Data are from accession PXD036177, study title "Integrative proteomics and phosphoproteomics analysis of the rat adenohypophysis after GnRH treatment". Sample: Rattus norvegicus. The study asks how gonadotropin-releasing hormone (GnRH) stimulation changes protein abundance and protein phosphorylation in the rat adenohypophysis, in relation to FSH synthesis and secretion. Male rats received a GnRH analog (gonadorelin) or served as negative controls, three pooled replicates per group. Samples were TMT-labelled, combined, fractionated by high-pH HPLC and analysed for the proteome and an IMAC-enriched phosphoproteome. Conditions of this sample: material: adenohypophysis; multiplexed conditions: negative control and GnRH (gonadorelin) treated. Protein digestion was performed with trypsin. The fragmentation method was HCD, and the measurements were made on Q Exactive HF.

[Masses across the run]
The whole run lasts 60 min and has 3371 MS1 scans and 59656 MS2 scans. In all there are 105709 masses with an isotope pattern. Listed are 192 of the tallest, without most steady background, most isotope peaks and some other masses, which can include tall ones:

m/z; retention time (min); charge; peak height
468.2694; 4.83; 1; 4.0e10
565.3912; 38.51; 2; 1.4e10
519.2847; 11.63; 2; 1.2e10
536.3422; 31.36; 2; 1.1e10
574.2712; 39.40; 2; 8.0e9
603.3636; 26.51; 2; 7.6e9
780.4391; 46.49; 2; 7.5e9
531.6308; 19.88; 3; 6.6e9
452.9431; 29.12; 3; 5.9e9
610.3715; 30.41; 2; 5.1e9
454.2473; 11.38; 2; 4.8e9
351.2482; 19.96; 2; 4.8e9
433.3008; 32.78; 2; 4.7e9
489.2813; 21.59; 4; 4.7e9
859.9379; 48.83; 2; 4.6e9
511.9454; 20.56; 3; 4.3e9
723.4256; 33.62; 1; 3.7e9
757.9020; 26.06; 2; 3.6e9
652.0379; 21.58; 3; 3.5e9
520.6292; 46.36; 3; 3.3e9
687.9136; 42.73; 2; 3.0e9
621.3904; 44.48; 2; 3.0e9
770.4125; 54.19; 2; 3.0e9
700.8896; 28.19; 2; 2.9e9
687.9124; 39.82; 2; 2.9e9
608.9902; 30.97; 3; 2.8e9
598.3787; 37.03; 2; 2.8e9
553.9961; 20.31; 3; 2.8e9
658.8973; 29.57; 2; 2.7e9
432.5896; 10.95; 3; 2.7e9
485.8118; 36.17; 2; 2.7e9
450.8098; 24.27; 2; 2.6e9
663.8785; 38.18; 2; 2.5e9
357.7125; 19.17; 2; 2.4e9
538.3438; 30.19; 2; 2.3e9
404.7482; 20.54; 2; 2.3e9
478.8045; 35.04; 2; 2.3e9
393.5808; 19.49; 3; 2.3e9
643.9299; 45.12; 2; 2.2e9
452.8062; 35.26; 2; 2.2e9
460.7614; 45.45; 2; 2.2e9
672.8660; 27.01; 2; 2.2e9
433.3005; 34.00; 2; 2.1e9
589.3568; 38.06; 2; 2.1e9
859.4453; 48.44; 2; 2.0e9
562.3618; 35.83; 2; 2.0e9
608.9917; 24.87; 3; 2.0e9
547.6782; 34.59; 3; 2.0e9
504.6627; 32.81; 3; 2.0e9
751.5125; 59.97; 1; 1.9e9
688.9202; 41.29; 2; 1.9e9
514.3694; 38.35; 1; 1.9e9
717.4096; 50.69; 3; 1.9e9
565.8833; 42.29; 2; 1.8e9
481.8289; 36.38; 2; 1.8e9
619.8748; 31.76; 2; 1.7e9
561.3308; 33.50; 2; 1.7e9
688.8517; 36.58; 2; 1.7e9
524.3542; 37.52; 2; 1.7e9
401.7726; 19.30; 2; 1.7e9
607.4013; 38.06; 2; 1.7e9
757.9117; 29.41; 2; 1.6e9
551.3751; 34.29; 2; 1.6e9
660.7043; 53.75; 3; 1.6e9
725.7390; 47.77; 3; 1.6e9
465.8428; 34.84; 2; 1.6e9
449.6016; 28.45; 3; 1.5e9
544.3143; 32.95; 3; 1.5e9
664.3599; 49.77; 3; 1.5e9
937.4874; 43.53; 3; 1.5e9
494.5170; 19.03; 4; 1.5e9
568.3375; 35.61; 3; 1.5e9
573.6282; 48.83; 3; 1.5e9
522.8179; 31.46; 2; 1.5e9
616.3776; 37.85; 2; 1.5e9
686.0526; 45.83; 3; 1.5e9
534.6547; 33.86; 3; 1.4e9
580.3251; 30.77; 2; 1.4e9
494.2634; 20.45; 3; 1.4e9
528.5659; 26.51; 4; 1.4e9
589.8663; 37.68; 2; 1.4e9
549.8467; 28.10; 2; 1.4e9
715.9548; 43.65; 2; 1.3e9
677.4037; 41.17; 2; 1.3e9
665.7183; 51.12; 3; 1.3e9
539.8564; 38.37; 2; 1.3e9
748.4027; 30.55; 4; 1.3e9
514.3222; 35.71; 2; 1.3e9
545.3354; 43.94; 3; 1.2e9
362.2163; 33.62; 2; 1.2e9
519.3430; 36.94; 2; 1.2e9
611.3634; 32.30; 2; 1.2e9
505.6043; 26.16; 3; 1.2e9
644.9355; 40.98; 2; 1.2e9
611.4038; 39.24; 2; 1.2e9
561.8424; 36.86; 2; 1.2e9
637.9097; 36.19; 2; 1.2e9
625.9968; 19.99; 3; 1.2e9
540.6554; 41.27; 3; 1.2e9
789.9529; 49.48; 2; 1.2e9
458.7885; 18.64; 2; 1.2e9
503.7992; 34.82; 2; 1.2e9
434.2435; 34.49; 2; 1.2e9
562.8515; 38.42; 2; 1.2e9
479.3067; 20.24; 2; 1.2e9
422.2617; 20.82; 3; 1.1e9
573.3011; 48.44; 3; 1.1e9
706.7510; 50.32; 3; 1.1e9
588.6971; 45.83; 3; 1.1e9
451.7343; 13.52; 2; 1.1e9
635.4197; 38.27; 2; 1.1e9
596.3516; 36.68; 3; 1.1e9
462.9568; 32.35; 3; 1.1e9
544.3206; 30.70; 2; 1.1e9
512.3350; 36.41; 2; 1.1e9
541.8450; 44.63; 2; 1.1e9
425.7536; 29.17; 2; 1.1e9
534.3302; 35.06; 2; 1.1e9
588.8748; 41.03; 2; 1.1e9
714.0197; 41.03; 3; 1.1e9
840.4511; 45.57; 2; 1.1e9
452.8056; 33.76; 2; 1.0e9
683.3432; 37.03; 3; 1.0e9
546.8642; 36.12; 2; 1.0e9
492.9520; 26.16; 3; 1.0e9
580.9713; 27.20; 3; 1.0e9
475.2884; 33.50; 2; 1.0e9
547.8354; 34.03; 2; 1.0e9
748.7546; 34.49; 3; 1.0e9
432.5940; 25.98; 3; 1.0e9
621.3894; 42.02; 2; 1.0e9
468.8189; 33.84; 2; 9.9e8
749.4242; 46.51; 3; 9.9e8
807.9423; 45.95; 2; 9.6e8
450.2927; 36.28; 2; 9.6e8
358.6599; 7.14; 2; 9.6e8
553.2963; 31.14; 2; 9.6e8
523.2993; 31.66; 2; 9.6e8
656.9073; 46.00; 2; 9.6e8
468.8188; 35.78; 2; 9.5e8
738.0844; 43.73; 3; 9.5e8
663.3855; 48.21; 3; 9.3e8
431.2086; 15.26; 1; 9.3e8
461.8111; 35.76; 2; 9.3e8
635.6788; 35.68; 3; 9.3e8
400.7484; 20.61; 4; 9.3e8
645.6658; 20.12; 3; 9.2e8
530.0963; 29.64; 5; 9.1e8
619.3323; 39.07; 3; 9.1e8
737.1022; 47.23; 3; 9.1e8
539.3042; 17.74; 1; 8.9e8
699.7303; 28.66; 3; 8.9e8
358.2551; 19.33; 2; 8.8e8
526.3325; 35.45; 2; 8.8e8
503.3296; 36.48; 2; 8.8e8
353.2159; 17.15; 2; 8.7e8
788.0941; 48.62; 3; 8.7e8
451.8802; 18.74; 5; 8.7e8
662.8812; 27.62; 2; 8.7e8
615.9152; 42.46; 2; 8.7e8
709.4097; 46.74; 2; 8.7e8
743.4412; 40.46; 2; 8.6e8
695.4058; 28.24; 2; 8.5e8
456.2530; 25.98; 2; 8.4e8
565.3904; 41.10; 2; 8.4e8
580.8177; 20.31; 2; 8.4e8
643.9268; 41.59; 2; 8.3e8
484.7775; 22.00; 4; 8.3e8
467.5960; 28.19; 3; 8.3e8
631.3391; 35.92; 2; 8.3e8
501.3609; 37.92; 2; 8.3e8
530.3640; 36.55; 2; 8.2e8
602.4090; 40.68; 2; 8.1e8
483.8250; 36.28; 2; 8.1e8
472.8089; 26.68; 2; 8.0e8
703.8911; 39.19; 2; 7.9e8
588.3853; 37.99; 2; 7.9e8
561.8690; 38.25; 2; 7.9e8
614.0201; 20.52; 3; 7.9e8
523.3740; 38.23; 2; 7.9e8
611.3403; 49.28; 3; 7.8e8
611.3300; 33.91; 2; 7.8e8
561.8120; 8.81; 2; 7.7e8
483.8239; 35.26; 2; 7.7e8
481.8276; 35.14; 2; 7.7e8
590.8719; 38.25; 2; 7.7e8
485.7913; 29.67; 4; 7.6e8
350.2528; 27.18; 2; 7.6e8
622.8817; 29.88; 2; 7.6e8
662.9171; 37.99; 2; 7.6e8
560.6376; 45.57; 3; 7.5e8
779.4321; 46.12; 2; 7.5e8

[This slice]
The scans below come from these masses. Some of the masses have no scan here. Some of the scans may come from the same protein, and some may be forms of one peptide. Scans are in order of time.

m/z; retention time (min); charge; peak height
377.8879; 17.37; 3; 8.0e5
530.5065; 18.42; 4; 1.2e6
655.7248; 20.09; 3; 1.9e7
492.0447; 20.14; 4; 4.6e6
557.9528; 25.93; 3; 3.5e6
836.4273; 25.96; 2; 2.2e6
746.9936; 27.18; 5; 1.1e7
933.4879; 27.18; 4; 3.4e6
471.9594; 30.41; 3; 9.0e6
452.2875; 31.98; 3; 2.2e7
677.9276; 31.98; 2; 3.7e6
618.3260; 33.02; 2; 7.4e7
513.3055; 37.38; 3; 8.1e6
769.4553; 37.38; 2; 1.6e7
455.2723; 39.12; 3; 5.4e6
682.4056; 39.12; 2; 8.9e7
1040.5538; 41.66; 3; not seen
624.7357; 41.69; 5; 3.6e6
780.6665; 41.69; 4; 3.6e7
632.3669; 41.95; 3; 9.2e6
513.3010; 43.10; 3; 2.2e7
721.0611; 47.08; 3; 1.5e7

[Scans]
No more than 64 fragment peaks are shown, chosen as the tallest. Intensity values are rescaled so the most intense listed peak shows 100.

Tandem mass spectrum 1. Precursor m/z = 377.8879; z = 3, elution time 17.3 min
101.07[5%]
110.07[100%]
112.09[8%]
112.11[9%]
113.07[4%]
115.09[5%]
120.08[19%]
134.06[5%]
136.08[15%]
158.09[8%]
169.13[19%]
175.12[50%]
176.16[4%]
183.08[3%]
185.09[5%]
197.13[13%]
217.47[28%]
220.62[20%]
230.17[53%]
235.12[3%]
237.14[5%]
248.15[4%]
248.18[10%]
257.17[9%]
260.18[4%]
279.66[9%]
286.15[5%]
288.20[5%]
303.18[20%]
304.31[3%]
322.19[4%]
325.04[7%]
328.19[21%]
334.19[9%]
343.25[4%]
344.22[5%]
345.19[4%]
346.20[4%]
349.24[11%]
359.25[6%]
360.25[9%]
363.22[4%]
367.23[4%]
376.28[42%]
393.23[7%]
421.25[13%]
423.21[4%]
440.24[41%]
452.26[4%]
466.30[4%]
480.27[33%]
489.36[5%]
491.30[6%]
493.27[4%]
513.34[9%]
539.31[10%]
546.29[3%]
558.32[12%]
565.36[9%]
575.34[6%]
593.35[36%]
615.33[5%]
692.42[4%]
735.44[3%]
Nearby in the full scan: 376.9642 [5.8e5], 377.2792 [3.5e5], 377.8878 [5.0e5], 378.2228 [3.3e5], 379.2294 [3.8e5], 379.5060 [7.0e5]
Annotated peaks: 175.12 is y1+ | 303.18 is y2+ | 440.24 is y3+ | 220.62 is y3++ | 539.31 is y4+ | 393.23 is b1+ | 480.27 is b2+ | 593.35 is b3+ | 692.42 is b4+ | 158.09 is y1-NH3+ | 286.15 is y2-NH3+ | 423.21 is y3-NH3+ | 575.34 is b3-H2O+ | 565.36 is a3+ | 237.14 is int VH | 101.07 is immonium Q | 110.07 is immonium H | 112.09 is immonium R-NH3 | 136.08 is immonium Y | 230.17 is whole tag
Proposed peptide: [+229.1629]-YSLVHQR, 99%
Source protein: FYVE and coiled-coil domain-containing protein 1 (Fyco1, D3Z9D2)

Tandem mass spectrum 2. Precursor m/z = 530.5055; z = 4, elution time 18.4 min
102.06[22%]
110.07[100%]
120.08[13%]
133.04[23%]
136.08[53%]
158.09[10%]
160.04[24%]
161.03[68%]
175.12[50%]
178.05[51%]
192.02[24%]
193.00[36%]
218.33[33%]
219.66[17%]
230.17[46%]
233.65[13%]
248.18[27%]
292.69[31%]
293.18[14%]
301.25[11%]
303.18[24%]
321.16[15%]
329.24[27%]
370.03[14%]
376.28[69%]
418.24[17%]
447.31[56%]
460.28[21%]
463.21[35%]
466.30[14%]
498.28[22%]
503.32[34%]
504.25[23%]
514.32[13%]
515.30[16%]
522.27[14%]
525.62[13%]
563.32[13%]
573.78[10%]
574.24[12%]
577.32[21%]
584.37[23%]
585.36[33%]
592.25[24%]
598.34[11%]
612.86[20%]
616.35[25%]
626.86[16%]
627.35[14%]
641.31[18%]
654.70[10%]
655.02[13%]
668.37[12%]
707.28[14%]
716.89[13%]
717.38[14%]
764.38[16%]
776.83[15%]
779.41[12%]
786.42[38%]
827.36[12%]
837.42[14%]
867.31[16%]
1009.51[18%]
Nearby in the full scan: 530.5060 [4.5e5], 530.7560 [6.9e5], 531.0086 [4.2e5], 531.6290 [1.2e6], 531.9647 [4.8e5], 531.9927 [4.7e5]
Annotated peaks: 175.12 is y1+ | 303.18 is y3+ | 463.21 is y4+ | 592.25 is y5+ | 707.28 is y6+ | 867.31 is y7+ | 776.83 is y13++ | 827.36 is y14++ | 329.24 is b1+ | 466.30 is b2+ | 233.65 is b2++ | 577.32 is b8++ | 626.86 is b9++ | 418.24 is b9+++ | 764.38 is b11++ | 158.09 is y1-NH3+ | 574.24 is y5-H2O+ | 301.25 is a1+ | 102.06 is immonium E | 110.07 is immonium H | 120.08 is immonium F | 133.04 is immonium C(cam) | 230.17 is whole tag
Proposed peptide: [+229.1629]-VHTGERPFVC[+57.0215]DEC[+57.0215]GAR, 99%
Source protein: GDNF-inducible zinc finger protein 1 (Gzf1, D3ZUU2)

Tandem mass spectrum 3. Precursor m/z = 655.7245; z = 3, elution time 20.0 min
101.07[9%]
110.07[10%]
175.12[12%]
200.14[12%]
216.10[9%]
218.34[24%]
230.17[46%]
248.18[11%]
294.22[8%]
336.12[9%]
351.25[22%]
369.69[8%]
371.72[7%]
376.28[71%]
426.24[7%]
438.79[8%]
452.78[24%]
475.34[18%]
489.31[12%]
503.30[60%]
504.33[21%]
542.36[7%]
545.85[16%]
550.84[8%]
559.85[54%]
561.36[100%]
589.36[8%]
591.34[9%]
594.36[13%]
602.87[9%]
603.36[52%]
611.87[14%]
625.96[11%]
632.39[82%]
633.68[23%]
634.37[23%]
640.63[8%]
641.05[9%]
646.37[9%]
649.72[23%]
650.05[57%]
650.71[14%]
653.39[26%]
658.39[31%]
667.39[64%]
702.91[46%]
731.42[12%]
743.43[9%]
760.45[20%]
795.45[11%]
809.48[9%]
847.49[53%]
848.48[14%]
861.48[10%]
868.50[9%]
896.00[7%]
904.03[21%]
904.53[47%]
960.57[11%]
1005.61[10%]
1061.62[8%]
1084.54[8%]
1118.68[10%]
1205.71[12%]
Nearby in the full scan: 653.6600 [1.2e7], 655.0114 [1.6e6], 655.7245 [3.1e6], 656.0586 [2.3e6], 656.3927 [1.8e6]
Annotated peaks: 376.28 is y1+ | 504.33 is y2+ | 561.36 is y3+ | 632.39 is y4+ | 760.45 is y5+ | 847.49 is y6+ | 960.57 is y7+ | 1061.62 is y8+ | 294.22 is b1++ | 452.78 is b4++ | 1005.61 is b5+ | 503.30 is b5++ | 1118.68 is b6+ | 559.85 is b6++ | 1205.71 is b7+ | 603.36 is b7++ | 667.39 is b8++ | 702.91 is b9++ | 731.42 is b10++ | 795.45 is b11++ | 743.43 is y5-NH3+ | 550.84 is b6-H2O++ | 594.36 is b7-H2O++ | 658.39 is b8-H2O++ | 649.72 is parent-H2O+++ | 650.05 is parent-NH3+++ | 216.10 is int SQ | 101.07 is immonium Q | 230.17 is whole tag
Proposed peptide: [+229.1629]-K[+229.1629]TSETLSQAGQK[+229.1629], 99%
Source protein: Tumor protein D52 (Tpd52, A0ABK0LBP7)

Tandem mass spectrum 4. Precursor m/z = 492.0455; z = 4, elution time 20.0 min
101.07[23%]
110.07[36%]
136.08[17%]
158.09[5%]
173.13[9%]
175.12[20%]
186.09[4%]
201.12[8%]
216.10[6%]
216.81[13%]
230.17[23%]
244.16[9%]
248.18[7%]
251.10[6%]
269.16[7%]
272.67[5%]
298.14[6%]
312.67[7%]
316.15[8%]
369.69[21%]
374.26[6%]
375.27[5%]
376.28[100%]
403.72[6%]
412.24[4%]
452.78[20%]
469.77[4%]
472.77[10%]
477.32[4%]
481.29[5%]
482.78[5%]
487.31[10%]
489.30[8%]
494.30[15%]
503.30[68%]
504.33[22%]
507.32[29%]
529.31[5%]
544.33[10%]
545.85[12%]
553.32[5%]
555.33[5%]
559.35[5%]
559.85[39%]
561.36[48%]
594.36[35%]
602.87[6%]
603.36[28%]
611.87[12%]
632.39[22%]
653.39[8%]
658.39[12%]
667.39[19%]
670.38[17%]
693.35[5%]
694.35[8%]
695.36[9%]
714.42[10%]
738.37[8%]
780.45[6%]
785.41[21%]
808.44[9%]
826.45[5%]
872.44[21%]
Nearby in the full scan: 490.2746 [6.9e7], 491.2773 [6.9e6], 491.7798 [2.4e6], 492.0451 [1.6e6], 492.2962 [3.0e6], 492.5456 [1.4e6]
The same neutral mass as scan 3, in a different charge state and at about the same time. Recurring here: scan 3's b5++, b6++, b7++, b8++, y1+, y2+, y3+ and y4+.
Annotated peaks: 376.28 is y1+ | 504.33 is y2+ | 561.36 is y3+ | 632.39 is y4+ | 452.78 is b4++ | 503.30 is b5++ | 559.85 is b6++ | 603.36 is b7++ | 667.39 is b8++ | 487.31 is y2-NH3+ | 244.16 is y2-NH3++ | 544.33 is y3-NH3+ | 272.67 is y3-NH3++ | 494.30 is b5-H2O++ | 594.36 is b7-H2O++ | 658.39 is b8-H2O++ | 158.09 is int GQ-CO | 173.13 is int LS-CO | 186.09 is int GQ | 201.12 is int LS | 216.10 is int SQ | 101.07 is immonium Q | 230.17 is whole tag
Proposed peptide: [+229.1629]-K[+229.1629]TSETLSQAGQK[+229.1629], 99%
Source protein: Tumor protein D52 (Tpd52, A0ABK0LBP7)

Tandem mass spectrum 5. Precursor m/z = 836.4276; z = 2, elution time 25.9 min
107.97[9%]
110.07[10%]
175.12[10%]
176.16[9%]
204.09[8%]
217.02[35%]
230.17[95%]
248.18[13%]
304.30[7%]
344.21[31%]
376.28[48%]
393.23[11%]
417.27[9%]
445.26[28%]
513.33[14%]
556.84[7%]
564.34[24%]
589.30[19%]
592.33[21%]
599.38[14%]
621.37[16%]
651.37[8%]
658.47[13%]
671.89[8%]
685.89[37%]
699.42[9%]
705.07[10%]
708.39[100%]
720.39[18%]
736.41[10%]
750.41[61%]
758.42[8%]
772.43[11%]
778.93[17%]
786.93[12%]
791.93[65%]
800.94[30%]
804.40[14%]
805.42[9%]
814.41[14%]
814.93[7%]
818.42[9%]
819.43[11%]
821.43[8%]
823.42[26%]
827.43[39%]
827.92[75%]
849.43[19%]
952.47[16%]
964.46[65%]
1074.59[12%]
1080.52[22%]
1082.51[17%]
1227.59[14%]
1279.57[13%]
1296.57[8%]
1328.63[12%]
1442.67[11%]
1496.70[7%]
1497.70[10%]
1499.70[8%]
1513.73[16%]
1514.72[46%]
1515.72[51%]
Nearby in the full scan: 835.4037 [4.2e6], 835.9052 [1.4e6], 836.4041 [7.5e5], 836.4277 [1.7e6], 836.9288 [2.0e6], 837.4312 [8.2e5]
Annotated peaks: 376.28 is y1+ | 564.34 is y3+ | 651.37 is y4+ | 708.39 is y5+ | 823.42 is y6+ | 1080.52 is y8+ | 1227.59 is y9+ | 1328.63 is y10+ | 344.21 is b1+ | 445.26 is b2+ | 592.33 is b3+ | 720.39 is b4+ | 849.43 is b5+ | 964.46 is b6+ | 1296.57 is b10+ | 417.27 is a2+ | 821.43 is a5+ | 827.43 is parent-H2O++ | 230.17 is whole tag
Proposed peptide: [+229.1629]-NTFQEDGSGMK[+229.1629], 99%
Source protein: Sterile alpha motif domain containing 4B (Samd4b, A0A1W2Q6J6)

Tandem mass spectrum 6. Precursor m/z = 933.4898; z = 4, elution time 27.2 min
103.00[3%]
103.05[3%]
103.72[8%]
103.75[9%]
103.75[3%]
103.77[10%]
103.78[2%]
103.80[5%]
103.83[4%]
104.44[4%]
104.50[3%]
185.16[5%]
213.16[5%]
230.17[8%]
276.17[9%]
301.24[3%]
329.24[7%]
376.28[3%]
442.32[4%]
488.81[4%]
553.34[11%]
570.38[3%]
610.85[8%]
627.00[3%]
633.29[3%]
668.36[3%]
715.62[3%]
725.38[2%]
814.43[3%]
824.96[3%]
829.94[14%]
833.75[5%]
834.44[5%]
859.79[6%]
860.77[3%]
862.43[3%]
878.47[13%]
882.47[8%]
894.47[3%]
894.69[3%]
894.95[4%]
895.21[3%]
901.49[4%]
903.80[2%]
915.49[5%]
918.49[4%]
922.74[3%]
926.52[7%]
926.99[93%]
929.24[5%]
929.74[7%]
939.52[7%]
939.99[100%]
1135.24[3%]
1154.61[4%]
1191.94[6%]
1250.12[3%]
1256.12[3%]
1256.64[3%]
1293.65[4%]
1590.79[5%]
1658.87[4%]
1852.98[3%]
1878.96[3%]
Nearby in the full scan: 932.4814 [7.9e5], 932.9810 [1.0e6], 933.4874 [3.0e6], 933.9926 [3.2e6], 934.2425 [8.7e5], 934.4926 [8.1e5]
Annotated peaks: 376.28 is y1+ | 488.81 is y4++ | 553.34 is y5++ | 610.85 is y6++ | 668.36 is y7++ | 1658.87 is y10+ | 829.94 is y10++ | 878.47 is y11++ | 1852.98 is y12+ | 926.99 is y12++ | 859.79 is y16+++ | 329.24 is b1+ | 442.32 is b2+ | 570.38 is b3+ | 1154.61 is b7+ | 824.96 is b9++ | 882.47 is b10++ | 1878.96 is b11+ | 939.99 is b11++ | 627.00 is b11+++ | 1256.12 is b17++ | 918.49 is y12-NH3++ | 301.24 is a1+ | 929.24 is parent-NH3++++ | 633.29 is int PPPPED | 725.38 is int HK[+229.1629]DD | 230.17 is whole tag
Proposed peptide: [+229.1629]-VIQWC[+57.0215]THHK[+229.1629]DDPPPPEDDENK[+229.1629]EK[+229.1629], 99%
Source protein: S-phase kinase-associated protein 1 (Skp1, Q6PEC4)

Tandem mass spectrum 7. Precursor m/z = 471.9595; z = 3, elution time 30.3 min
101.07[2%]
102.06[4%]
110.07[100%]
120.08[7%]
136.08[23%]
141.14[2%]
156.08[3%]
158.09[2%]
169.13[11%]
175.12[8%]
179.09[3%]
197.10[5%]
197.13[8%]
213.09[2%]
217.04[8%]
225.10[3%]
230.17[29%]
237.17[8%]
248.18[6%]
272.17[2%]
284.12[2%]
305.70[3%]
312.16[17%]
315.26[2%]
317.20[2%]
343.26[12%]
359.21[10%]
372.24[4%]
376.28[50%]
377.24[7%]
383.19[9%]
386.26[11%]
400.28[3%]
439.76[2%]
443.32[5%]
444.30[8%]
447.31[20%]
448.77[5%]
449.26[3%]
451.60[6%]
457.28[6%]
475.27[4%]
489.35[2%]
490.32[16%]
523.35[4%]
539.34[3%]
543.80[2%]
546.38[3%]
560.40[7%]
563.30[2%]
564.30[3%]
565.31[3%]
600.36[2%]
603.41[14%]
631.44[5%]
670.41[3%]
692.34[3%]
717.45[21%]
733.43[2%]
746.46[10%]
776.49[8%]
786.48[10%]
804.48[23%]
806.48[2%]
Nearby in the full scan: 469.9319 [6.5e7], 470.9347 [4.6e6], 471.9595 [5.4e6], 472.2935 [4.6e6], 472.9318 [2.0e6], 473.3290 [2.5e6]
Annotated peaks: 376.28 is y1+ | 237.17 is y2++ | 305.70 is y3++ | 377.24 is b1+ | 490.32 is b2+ | 603.41 is b3+ | 717.45 is b4+ | 804.48 is b5+ | 786.48 is b5-H2O+ | 776.49 is a5+ | 197.10 is int SH-CO | 225.10 is int SH | 110.07 is immonium H | 120.08 is immonium F | 230.17 is whole tag
Proposed peptide: [+229.1629]-FIINSHPK[+229.1629], 99%
Source protein: Small ribosomal subunit protein mS39 (Ptcd3, A0A8I6ANU2)

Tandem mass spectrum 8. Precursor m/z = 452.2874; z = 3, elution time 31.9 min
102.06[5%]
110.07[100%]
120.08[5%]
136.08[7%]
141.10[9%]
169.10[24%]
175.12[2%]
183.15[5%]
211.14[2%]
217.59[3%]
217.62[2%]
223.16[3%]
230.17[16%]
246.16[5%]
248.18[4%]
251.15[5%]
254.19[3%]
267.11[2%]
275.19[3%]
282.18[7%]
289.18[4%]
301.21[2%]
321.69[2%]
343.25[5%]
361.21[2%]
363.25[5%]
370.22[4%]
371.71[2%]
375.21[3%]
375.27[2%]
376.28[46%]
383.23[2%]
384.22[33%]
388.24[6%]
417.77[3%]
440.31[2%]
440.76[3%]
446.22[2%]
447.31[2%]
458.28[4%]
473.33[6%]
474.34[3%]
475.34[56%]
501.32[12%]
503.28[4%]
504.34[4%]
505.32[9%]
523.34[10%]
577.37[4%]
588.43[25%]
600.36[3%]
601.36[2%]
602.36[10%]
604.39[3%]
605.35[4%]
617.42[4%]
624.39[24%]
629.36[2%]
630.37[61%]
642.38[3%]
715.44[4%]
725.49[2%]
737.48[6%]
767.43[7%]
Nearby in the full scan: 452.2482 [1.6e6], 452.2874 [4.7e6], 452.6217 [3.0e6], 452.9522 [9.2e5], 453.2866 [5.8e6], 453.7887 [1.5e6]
Annotated peaks: 376.28 is y1+ | 475.34 is y2+ | 588.43 is y3+ | 725.49 is y4+ | 363.25 is y4++ | 301.21 is b1+ | 388.24 is b2+ | 501.32 is b3+ | 630.37 is b4+ | 767.43 is b5+ | 384.22 is b5++ | 440.76 is b6++ | 375.21 is b5-H2O++ | 473.33 is a3+ | 223.16 is int HL-CO | 251.15 is int HL | 267.11 is int EH | 102.06 is immonium E | 110.07 is immonium H | 230.17 is whole tag
Proposed peptide: [+229.1629]-ASLEHLVK[+229.1629], 99%
Source protein: FYVE and coiled-coil domain-containing protein 1 (Fyco1, D3Z9D2)

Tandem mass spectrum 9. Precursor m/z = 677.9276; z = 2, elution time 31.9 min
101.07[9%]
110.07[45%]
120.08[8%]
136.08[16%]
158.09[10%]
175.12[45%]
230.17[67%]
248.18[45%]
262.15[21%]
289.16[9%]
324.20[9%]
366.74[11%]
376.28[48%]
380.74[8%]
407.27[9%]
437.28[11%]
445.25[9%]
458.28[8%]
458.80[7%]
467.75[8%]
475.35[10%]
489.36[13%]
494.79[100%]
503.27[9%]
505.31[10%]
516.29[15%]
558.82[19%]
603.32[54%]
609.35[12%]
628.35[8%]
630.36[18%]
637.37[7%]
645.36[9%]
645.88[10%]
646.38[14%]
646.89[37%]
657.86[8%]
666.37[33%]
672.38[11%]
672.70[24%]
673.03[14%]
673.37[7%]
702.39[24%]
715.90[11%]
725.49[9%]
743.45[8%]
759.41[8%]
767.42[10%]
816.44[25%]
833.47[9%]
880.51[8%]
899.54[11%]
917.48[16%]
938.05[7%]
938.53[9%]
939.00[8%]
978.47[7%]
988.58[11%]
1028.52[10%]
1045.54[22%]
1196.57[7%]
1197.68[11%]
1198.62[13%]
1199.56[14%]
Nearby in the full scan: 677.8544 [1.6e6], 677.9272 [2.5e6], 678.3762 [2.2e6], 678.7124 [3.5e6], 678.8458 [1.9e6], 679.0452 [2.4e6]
The same neutral mass as scan 8, in a different charge state and at about the same time. Shared peaks include that scan's b4+, b5+, y1+, y2+ and y4+.
Annotated peaks: 376.28 is y1+ | 475.35 is y2+ | 725.49 is y4+ | 630.36 is b4+ | 767.42 is b5+ | 880.51 is b6+ | 110.07 is immonium H | 230.17 is whole tag
Proposed peptide: [+229.1629]-ASLEHLVK[+229.1629], 90%
Source protein: FYVE and coiled-coil domain-containing protein 1 (Fyco1, D3Z9D2)
Likely also present: [+229.1629]-RNFILDQTNVSAAAQR, charge 3, m/z 678.38; its peaks: 175.12 is y1+ | 445.25 is y4+ | 516.29 is y5+ | 603.32 is y6+ | 702.39 is y7+ | 816.44 is y8+ | 917.48 is y9+ | 988.58 is b6+ | 1045.54 is y10+

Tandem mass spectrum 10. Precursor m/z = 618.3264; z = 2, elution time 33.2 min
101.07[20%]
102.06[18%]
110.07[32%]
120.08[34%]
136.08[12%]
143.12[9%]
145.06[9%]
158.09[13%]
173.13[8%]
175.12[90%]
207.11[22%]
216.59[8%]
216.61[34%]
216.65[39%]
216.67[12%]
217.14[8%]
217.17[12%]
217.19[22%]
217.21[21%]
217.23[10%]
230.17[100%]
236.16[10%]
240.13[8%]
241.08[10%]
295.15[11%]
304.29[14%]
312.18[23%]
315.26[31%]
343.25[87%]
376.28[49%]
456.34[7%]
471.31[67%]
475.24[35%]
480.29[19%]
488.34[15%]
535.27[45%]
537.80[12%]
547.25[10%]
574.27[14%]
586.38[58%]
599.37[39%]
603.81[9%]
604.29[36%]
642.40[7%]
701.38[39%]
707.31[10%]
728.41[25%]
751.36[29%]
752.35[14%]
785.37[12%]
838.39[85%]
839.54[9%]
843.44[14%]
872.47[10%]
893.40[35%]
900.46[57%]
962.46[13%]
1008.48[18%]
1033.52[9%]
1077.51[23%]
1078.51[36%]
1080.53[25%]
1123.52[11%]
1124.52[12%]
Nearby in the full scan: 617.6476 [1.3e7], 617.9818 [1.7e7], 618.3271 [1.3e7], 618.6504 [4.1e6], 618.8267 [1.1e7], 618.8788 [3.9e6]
Annotated peaks: 175.12 is y1+ | 535.27 is y4+ | 707.31 is y6+ | 893.40 is y7+ | 343.25 is b1+ | 701.38 is b4+ | 962.46 is b6+ | 158.09 is y1-NH3+ | 315.26 is a1+ | 230.17 is whole tag
Proposed peptide: [+229.1629]-IWGDC[+57.0215]TVR, 99%
Source protein: Serine--tRNA ligase, cytoplasmic (Sars1, Q6P799)
Likely also present: [+229.1629]-LQQEDGISFEYHR, charge 3, m/z 617.65; its peaks: 312.18 is y2+ | 471.31 is b2+ | 475.24 is y3+ | 599.37 is b3+ | 604.29 is y4+ | 728.41 is b4+ | 838.39 is y6+ | 843.44 is b5+ | 900.46 is b6+ | 1008.48 is y8+ | 1123.52 is y9+

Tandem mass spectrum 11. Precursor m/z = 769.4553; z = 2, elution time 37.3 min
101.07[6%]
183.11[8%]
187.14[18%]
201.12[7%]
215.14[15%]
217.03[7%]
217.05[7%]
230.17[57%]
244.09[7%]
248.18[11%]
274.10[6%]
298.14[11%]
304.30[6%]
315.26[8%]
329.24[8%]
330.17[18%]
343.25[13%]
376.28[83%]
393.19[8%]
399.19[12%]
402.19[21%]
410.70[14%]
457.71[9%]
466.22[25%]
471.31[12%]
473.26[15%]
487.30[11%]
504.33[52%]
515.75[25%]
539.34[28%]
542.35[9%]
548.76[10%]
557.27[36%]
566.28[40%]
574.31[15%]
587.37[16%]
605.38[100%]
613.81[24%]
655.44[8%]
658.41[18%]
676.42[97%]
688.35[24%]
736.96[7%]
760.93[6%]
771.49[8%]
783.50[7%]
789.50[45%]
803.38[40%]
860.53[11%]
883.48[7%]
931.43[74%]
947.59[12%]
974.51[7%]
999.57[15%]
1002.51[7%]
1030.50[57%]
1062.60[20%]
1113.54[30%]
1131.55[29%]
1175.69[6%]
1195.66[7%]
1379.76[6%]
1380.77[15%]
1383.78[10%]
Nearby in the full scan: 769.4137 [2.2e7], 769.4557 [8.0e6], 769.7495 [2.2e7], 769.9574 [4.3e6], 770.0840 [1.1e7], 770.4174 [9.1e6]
Annotated peaks: 376.28 is y1+ | 539.34 is y2+ | 883.48 is y5+ | 1195.66 is y8+ | 343.25 is b1+ | 471.31 is b2+ | 542.35 is b3+ | 655.44 is b4+ | 783.50 is b5+ | 999.57 is b7+ | 315.26 is a1+ | 101.07 is immonium Q | 230.17 is whole tag
Proposed peptide: [+229.1629]-LQALQTDYK[+229.1629], 90%
Source protein: FYVE and coiled-coil domain-containing protein 1 (Fyco1, D3Z9D2)

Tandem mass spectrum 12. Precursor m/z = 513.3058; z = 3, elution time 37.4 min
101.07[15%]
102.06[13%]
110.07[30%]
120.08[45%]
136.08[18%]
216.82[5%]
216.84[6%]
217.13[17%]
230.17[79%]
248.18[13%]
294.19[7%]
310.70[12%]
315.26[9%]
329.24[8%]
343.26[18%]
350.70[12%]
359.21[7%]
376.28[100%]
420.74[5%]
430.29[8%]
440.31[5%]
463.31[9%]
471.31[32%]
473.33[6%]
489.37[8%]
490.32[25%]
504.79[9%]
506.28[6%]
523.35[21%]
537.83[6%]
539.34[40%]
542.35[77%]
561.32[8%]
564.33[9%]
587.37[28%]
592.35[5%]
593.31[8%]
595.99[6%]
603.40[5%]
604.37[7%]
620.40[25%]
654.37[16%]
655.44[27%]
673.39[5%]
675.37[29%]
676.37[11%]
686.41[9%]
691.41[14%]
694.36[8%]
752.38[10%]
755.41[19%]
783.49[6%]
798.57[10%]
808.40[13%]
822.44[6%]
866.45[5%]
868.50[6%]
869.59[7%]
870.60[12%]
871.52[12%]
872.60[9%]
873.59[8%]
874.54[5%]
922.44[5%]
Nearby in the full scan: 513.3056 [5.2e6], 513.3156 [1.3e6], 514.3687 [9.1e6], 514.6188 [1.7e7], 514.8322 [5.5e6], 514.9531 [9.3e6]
Same neutral mass as scan 11, at another charge and at about the same time. The peaks in common include scan 11's b1+, b2+, b3+, b5+, y1+ and y2+.
Annotated peaks: 376.28 is y1+ | 539.34 is y2+ | 654.37 is y3+ | 755.41 is y4+ | 343.26 is b1+ | 471.31 is b2+ | 542.35 is b3+ | 783.49 is b5+ | 866.45 is y5-NH3+ | 315.26 is a1+ | 101.07 is immonium Q | 136.08 is immonium Y | 230.17 is whole tag
Proposed peptide: [+229.1629]-LQALQTDYK[+229.1629], 99%
Source protein: FYVE and coiled-coil domain-containing protein 1 (Fyco1, D3Z9D2)

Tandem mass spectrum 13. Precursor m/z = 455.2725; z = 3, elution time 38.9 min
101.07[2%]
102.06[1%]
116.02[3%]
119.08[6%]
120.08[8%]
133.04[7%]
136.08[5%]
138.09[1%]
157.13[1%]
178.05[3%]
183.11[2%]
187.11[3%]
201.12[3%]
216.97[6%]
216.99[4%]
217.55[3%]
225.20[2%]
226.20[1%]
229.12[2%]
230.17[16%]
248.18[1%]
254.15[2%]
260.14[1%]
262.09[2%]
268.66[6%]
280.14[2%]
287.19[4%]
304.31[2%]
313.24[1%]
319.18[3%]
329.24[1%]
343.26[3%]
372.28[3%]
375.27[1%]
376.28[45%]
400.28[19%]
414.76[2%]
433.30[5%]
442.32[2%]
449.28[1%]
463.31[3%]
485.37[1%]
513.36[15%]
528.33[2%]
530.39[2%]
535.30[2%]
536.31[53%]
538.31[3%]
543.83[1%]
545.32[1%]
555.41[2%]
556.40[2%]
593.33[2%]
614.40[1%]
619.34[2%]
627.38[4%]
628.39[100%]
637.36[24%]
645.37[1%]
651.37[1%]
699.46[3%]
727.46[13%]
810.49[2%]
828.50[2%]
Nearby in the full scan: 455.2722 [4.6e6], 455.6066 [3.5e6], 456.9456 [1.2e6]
Annotated peaks: 376.28 is y1+ | 536.31 is y2+ | 268.66 is y2++ | 637.36 is y3+ | 319.18 is y3++ | 287.19 is b1+ | 400.28 is b2+ | 513.36 is b3+ | 628.39 is b4+ | 727.46 is b5+ | 828.50 is b6+ | 260.14 is y2-NH3++ | 619.34 is y3-H2O+ | 810.49 is b6-H2O+ | 372.28 is a2+ | 485.37 is a3+ | 699.46 is a5+ | 183.11 is int VT-H2O | 201.12 is int VT | 229.12 is int LD | 262.09 is int TC[+57.0215] | 133.04 is immonium C(cam) | 230.17 is whole tag
Proposed peptide: [+229.1629]-GLLDVTC[+57.0215]K[+229.1629], 99%
Source protein: S-phase kinase-associated protein 1 (Skp1, Q6PEC4)

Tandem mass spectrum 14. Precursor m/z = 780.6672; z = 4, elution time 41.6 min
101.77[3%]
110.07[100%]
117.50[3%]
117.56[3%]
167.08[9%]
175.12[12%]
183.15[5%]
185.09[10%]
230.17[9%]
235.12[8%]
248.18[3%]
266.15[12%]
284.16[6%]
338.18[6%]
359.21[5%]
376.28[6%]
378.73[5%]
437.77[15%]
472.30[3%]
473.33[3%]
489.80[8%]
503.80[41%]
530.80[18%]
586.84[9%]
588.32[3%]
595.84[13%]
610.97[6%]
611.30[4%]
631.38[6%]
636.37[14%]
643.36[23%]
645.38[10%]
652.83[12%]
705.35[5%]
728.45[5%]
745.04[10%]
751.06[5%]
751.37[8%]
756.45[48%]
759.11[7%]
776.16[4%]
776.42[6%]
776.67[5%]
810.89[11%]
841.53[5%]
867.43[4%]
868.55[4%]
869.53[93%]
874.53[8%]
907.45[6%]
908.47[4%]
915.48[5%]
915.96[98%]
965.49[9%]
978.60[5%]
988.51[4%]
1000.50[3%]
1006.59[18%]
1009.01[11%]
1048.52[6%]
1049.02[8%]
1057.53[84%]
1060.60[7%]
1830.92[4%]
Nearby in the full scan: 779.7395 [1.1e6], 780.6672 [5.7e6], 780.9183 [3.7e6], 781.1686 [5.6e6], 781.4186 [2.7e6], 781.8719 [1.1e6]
Annotated peaks: 175.12 is y1+ | 874.53 is y5+ | 437.77 is y5++ | 1060.60 is y7+ | 530.80 is y7++ | 588.32 is y8++ | 652.83 is y9++ | 810.89 is y12++ | 867.43 is y13++ | 1830.92 is y14+ | 915.96 is y14++ | 610.97 is y14+++ | 965.49 is y15++ | 1009.01 is y16++ | 1057.53 is y17++ | 705.35 is y17+++ | 359.21 is b1+ | 472.30 is b2+ | 643.36 is b4+ | 756.45 is b5+ | 869.53 is b6+ | 1006.59 is b7+ | 503.80 is b7++ | 595.84 is b9++ | 645.38 is b10++ | 907.45 is y14-NH3++ | 1000.50 is y16-NH3++ | 1048.52 is y17-H2O++ | 1049.02 is y17-NH3++ | 586.84 is b9-H2O++ | 636.37 is b10-H2O++ | 728.45 is a5+ | 841.53 is a6+ | 978.60 is a7+ | 776.16 is parent-H2O++++ | 776.42 is parent-NH3++++ | 167.08 is int PS-H2O | 185.09 is int PS | 235.12 is int HP | 266.15 is int PSV-H2O | 284.16 is int PSV | 110.07 is immonium H | 230.17 is whole tag | 776.67 is parent-NH3++++ isotope
Proposed peptide: [+229.1629]-EIGNLLHPSVPISNDEDADNK[+229.1629]VER, 99%
Source protein: Serine--tRNA ligase, cytoplasmic (Sars1, Q6P799)

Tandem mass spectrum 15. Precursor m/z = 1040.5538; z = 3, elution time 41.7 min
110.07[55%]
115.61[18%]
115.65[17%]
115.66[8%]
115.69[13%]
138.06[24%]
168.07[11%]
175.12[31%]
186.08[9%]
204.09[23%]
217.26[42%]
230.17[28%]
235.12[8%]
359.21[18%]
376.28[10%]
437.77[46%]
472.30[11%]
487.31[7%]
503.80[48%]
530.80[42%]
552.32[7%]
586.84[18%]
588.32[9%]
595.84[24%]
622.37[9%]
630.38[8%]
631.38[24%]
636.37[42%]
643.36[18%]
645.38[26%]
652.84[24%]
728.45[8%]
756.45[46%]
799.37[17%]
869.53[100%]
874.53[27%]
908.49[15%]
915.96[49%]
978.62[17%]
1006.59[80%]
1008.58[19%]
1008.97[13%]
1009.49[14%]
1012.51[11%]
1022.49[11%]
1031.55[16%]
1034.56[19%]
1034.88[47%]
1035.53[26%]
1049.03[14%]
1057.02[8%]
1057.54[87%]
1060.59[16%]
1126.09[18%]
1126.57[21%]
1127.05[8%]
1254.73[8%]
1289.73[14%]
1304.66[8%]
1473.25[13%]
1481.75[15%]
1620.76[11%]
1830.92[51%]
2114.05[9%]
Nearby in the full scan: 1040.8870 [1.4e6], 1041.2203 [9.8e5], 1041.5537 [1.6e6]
The same neutral mass as scan 14, in a different charge state and at about the same time. Shared peaks include scan 14's y5++, y7+, y7++, y8++, y9++, y14+, y14++ and y17++.
Annotated peaks: 175.12 is y1+ | 874.53 is y5+ | 437.77 is y5++ | 1060.59 is y7+ | 530.80 is y7++ | 588.32 is y8++ | 1304.66 is y9+ | 652.84 is y9++ | 1620.76 is y12+ | 1830.92 is y14+ | 915.96 is y14++ | 2114.05 is y17+ | 1057.54 is y17++ | 359.21 is b1+ | 472.30 is b2+ | 643.36 is b4+ | 756.45 is b5+ | 869.53 is b6+ | 1006.59 is b7+ | 503.80 is b7++ | 552.32 is b8++ | 595.84 is b9++ | 1289.73 is b10+ | 645.38 is b10++ | 908.49 is b15++ | 1473.25 is b23++ | 1049.03 is y17-NH3++ | 586.84 is b9-H2O++ | 636.37 is b10-H2O++ | 728.45 is a5+ | 1034.56 is parent-H2O+++ | 1034.88 is parent-NH3+++ | 235.12 is int HP | 110.07 is immonium H | 230.17 is whole tag
Proposed peptide: [+229.1629]-EIGNLLHPSVPISNDEDADNK[+229.1629]VER, 99%
Source protein: Serine--tRNA ligase, cytoplasmic (Sars1, Q6P799)

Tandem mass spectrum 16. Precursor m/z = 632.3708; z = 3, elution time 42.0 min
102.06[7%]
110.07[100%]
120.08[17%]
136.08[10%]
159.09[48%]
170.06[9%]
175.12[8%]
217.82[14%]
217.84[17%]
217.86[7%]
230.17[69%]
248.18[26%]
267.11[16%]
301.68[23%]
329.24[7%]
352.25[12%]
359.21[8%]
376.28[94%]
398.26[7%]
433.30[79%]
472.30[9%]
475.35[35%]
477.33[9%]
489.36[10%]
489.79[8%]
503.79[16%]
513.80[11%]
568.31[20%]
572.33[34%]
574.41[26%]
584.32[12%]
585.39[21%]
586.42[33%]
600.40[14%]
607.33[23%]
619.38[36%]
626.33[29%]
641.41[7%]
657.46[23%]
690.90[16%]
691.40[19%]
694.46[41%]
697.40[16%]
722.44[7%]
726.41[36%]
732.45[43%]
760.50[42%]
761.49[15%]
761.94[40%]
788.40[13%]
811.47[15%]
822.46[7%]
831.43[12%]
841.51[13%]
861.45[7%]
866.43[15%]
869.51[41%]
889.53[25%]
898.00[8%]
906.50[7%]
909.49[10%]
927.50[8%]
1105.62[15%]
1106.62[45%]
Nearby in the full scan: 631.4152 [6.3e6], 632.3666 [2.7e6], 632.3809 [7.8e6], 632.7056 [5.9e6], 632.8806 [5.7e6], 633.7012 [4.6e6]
Annotated peaks: 376.28 is y1+ | 475.35 is y2+ | 574.41 is y3+ | 760.50 is y4+ | 889.53 is y5+ | 513.80 is y6++ | 359.21 is b1+ | 472.30 is b2+ | 585.39 is b3+ | 732.45 is b4+ | 869.51 is b5+ | 503.79 is b6++ | 568.31 is b7++ | 841.51 is a5+ | 102.06 is immonium E | 110.07 is immonium H | 120.08 is immonium F | 159.09 is immonium W | 230.17 is whole tag
Proposed peptide: [+229.1629]-ELLFHHEWVVK[+229.1629], 99%
Source protein: Transportin-1 (Tnpo1, F1LQP9)

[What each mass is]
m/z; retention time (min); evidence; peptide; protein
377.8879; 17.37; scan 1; [+229.1629]-YSLVHQR; Fyco1
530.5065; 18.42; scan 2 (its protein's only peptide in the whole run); [+229.1629]-VHTGERPFVC[+57.0215]DEC[+57.0215]GAR; Gzf1 (rests on one peptide)
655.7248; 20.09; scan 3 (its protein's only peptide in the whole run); [+229.1629]-K[+229.1629]TSETLSQAGQK[+229.1629]; Tpd52 (rests on one peptide)
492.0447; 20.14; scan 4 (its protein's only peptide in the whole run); [+229.1629]-K[+229.1629]TSETLSQAGQK[+229.1629]; Tpd52 (rests on one peptide)
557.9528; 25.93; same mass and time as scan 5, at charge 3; [+229.1629]-NTFQEDGSGMK[+229.1629]; Samd4b
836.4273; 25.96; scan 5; [+229.1629]-NTFQEDGSGMK[+229.1629]; Samd4b
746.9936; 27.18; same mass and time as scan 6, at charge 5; [+229.1629]-VIQWC[+57.0215]THHK[+229.1629]DDPPPPEDDENK[+229.1629]EK[+229.1629]; Skp1
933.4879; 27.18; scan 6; [+229.1629]-VIQWC[+57.0215]THHK[+229.1629]DDPPPPEDDENK[+229.1629]EK[+229.1629]; Skp1
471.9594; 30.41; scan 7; [+229.1629]-FIINSHPK[+229.1629]; Ptcd3
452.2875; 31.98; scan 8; [+229.1629]-ASLEHLVK[+229.1629]; Fyco1
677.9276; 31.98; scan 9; [+229.1629]-ASLEHLVK[+229.1629]; Fyco1
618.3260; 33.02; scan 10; [+229.1629]-IWGDC[+57.0215]TVR; Sars1
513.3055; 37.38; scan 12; [+229.1629]-LQALQTDYK[+229.1629]; Fyco1
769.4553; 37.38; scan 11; [+229.1629]-LQALQTDYK[+229.1629]; Fyco1
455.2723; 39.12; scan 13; [+229.1629]-GLLDVTC[+57.0215]K[+229.1629]; Skp1
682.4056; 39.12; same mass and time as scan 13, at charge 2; [+229.1629]-GLLDVTC[+57.0215]K[+229.1629]; Skp1
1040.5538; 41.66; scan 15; [+229.1629]-EIGNLLHPSVPISNDEDADNK[+229.1629]VER; Sars1
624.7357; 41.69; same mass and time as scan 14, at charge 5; [+229.1629]-EIGNLLHPSVPISNDEDADNK[+229.1629]VER; Sars1
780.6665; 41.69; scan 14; [+229.1629]-EIGNLLHPSVPISNDEDADNK[+229.1629]VER; Sars1
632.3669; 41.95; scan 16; [+229.1629]-ELLFHHEWVVK[+229.1629]; Tnpo1
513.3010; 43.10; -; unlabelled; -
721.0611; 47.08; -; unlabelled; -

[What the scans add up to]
- Scans 1, 8, 9, 11 and 12: 3 peptides of FYVE and coiled-coil domain-containing protein 1 (Fyco1, D3Z9D2). These scans cover residues 110-116, 433-440 and 617-625 of its 1451 residues.
- Scans 6 and 13: 2 peptides of S-phase kinase-associated protein 1 (Skp1, Q6PEC4). These scans cover residues 58-80 and 114-121 of its 163 residues.
- Scans 10, 14 and 15: 2 peptides of Serine--tRNA ligase, cytoplasmic (Sars1, Q6P799). These scans cover residues 134-165 of its 512 residues.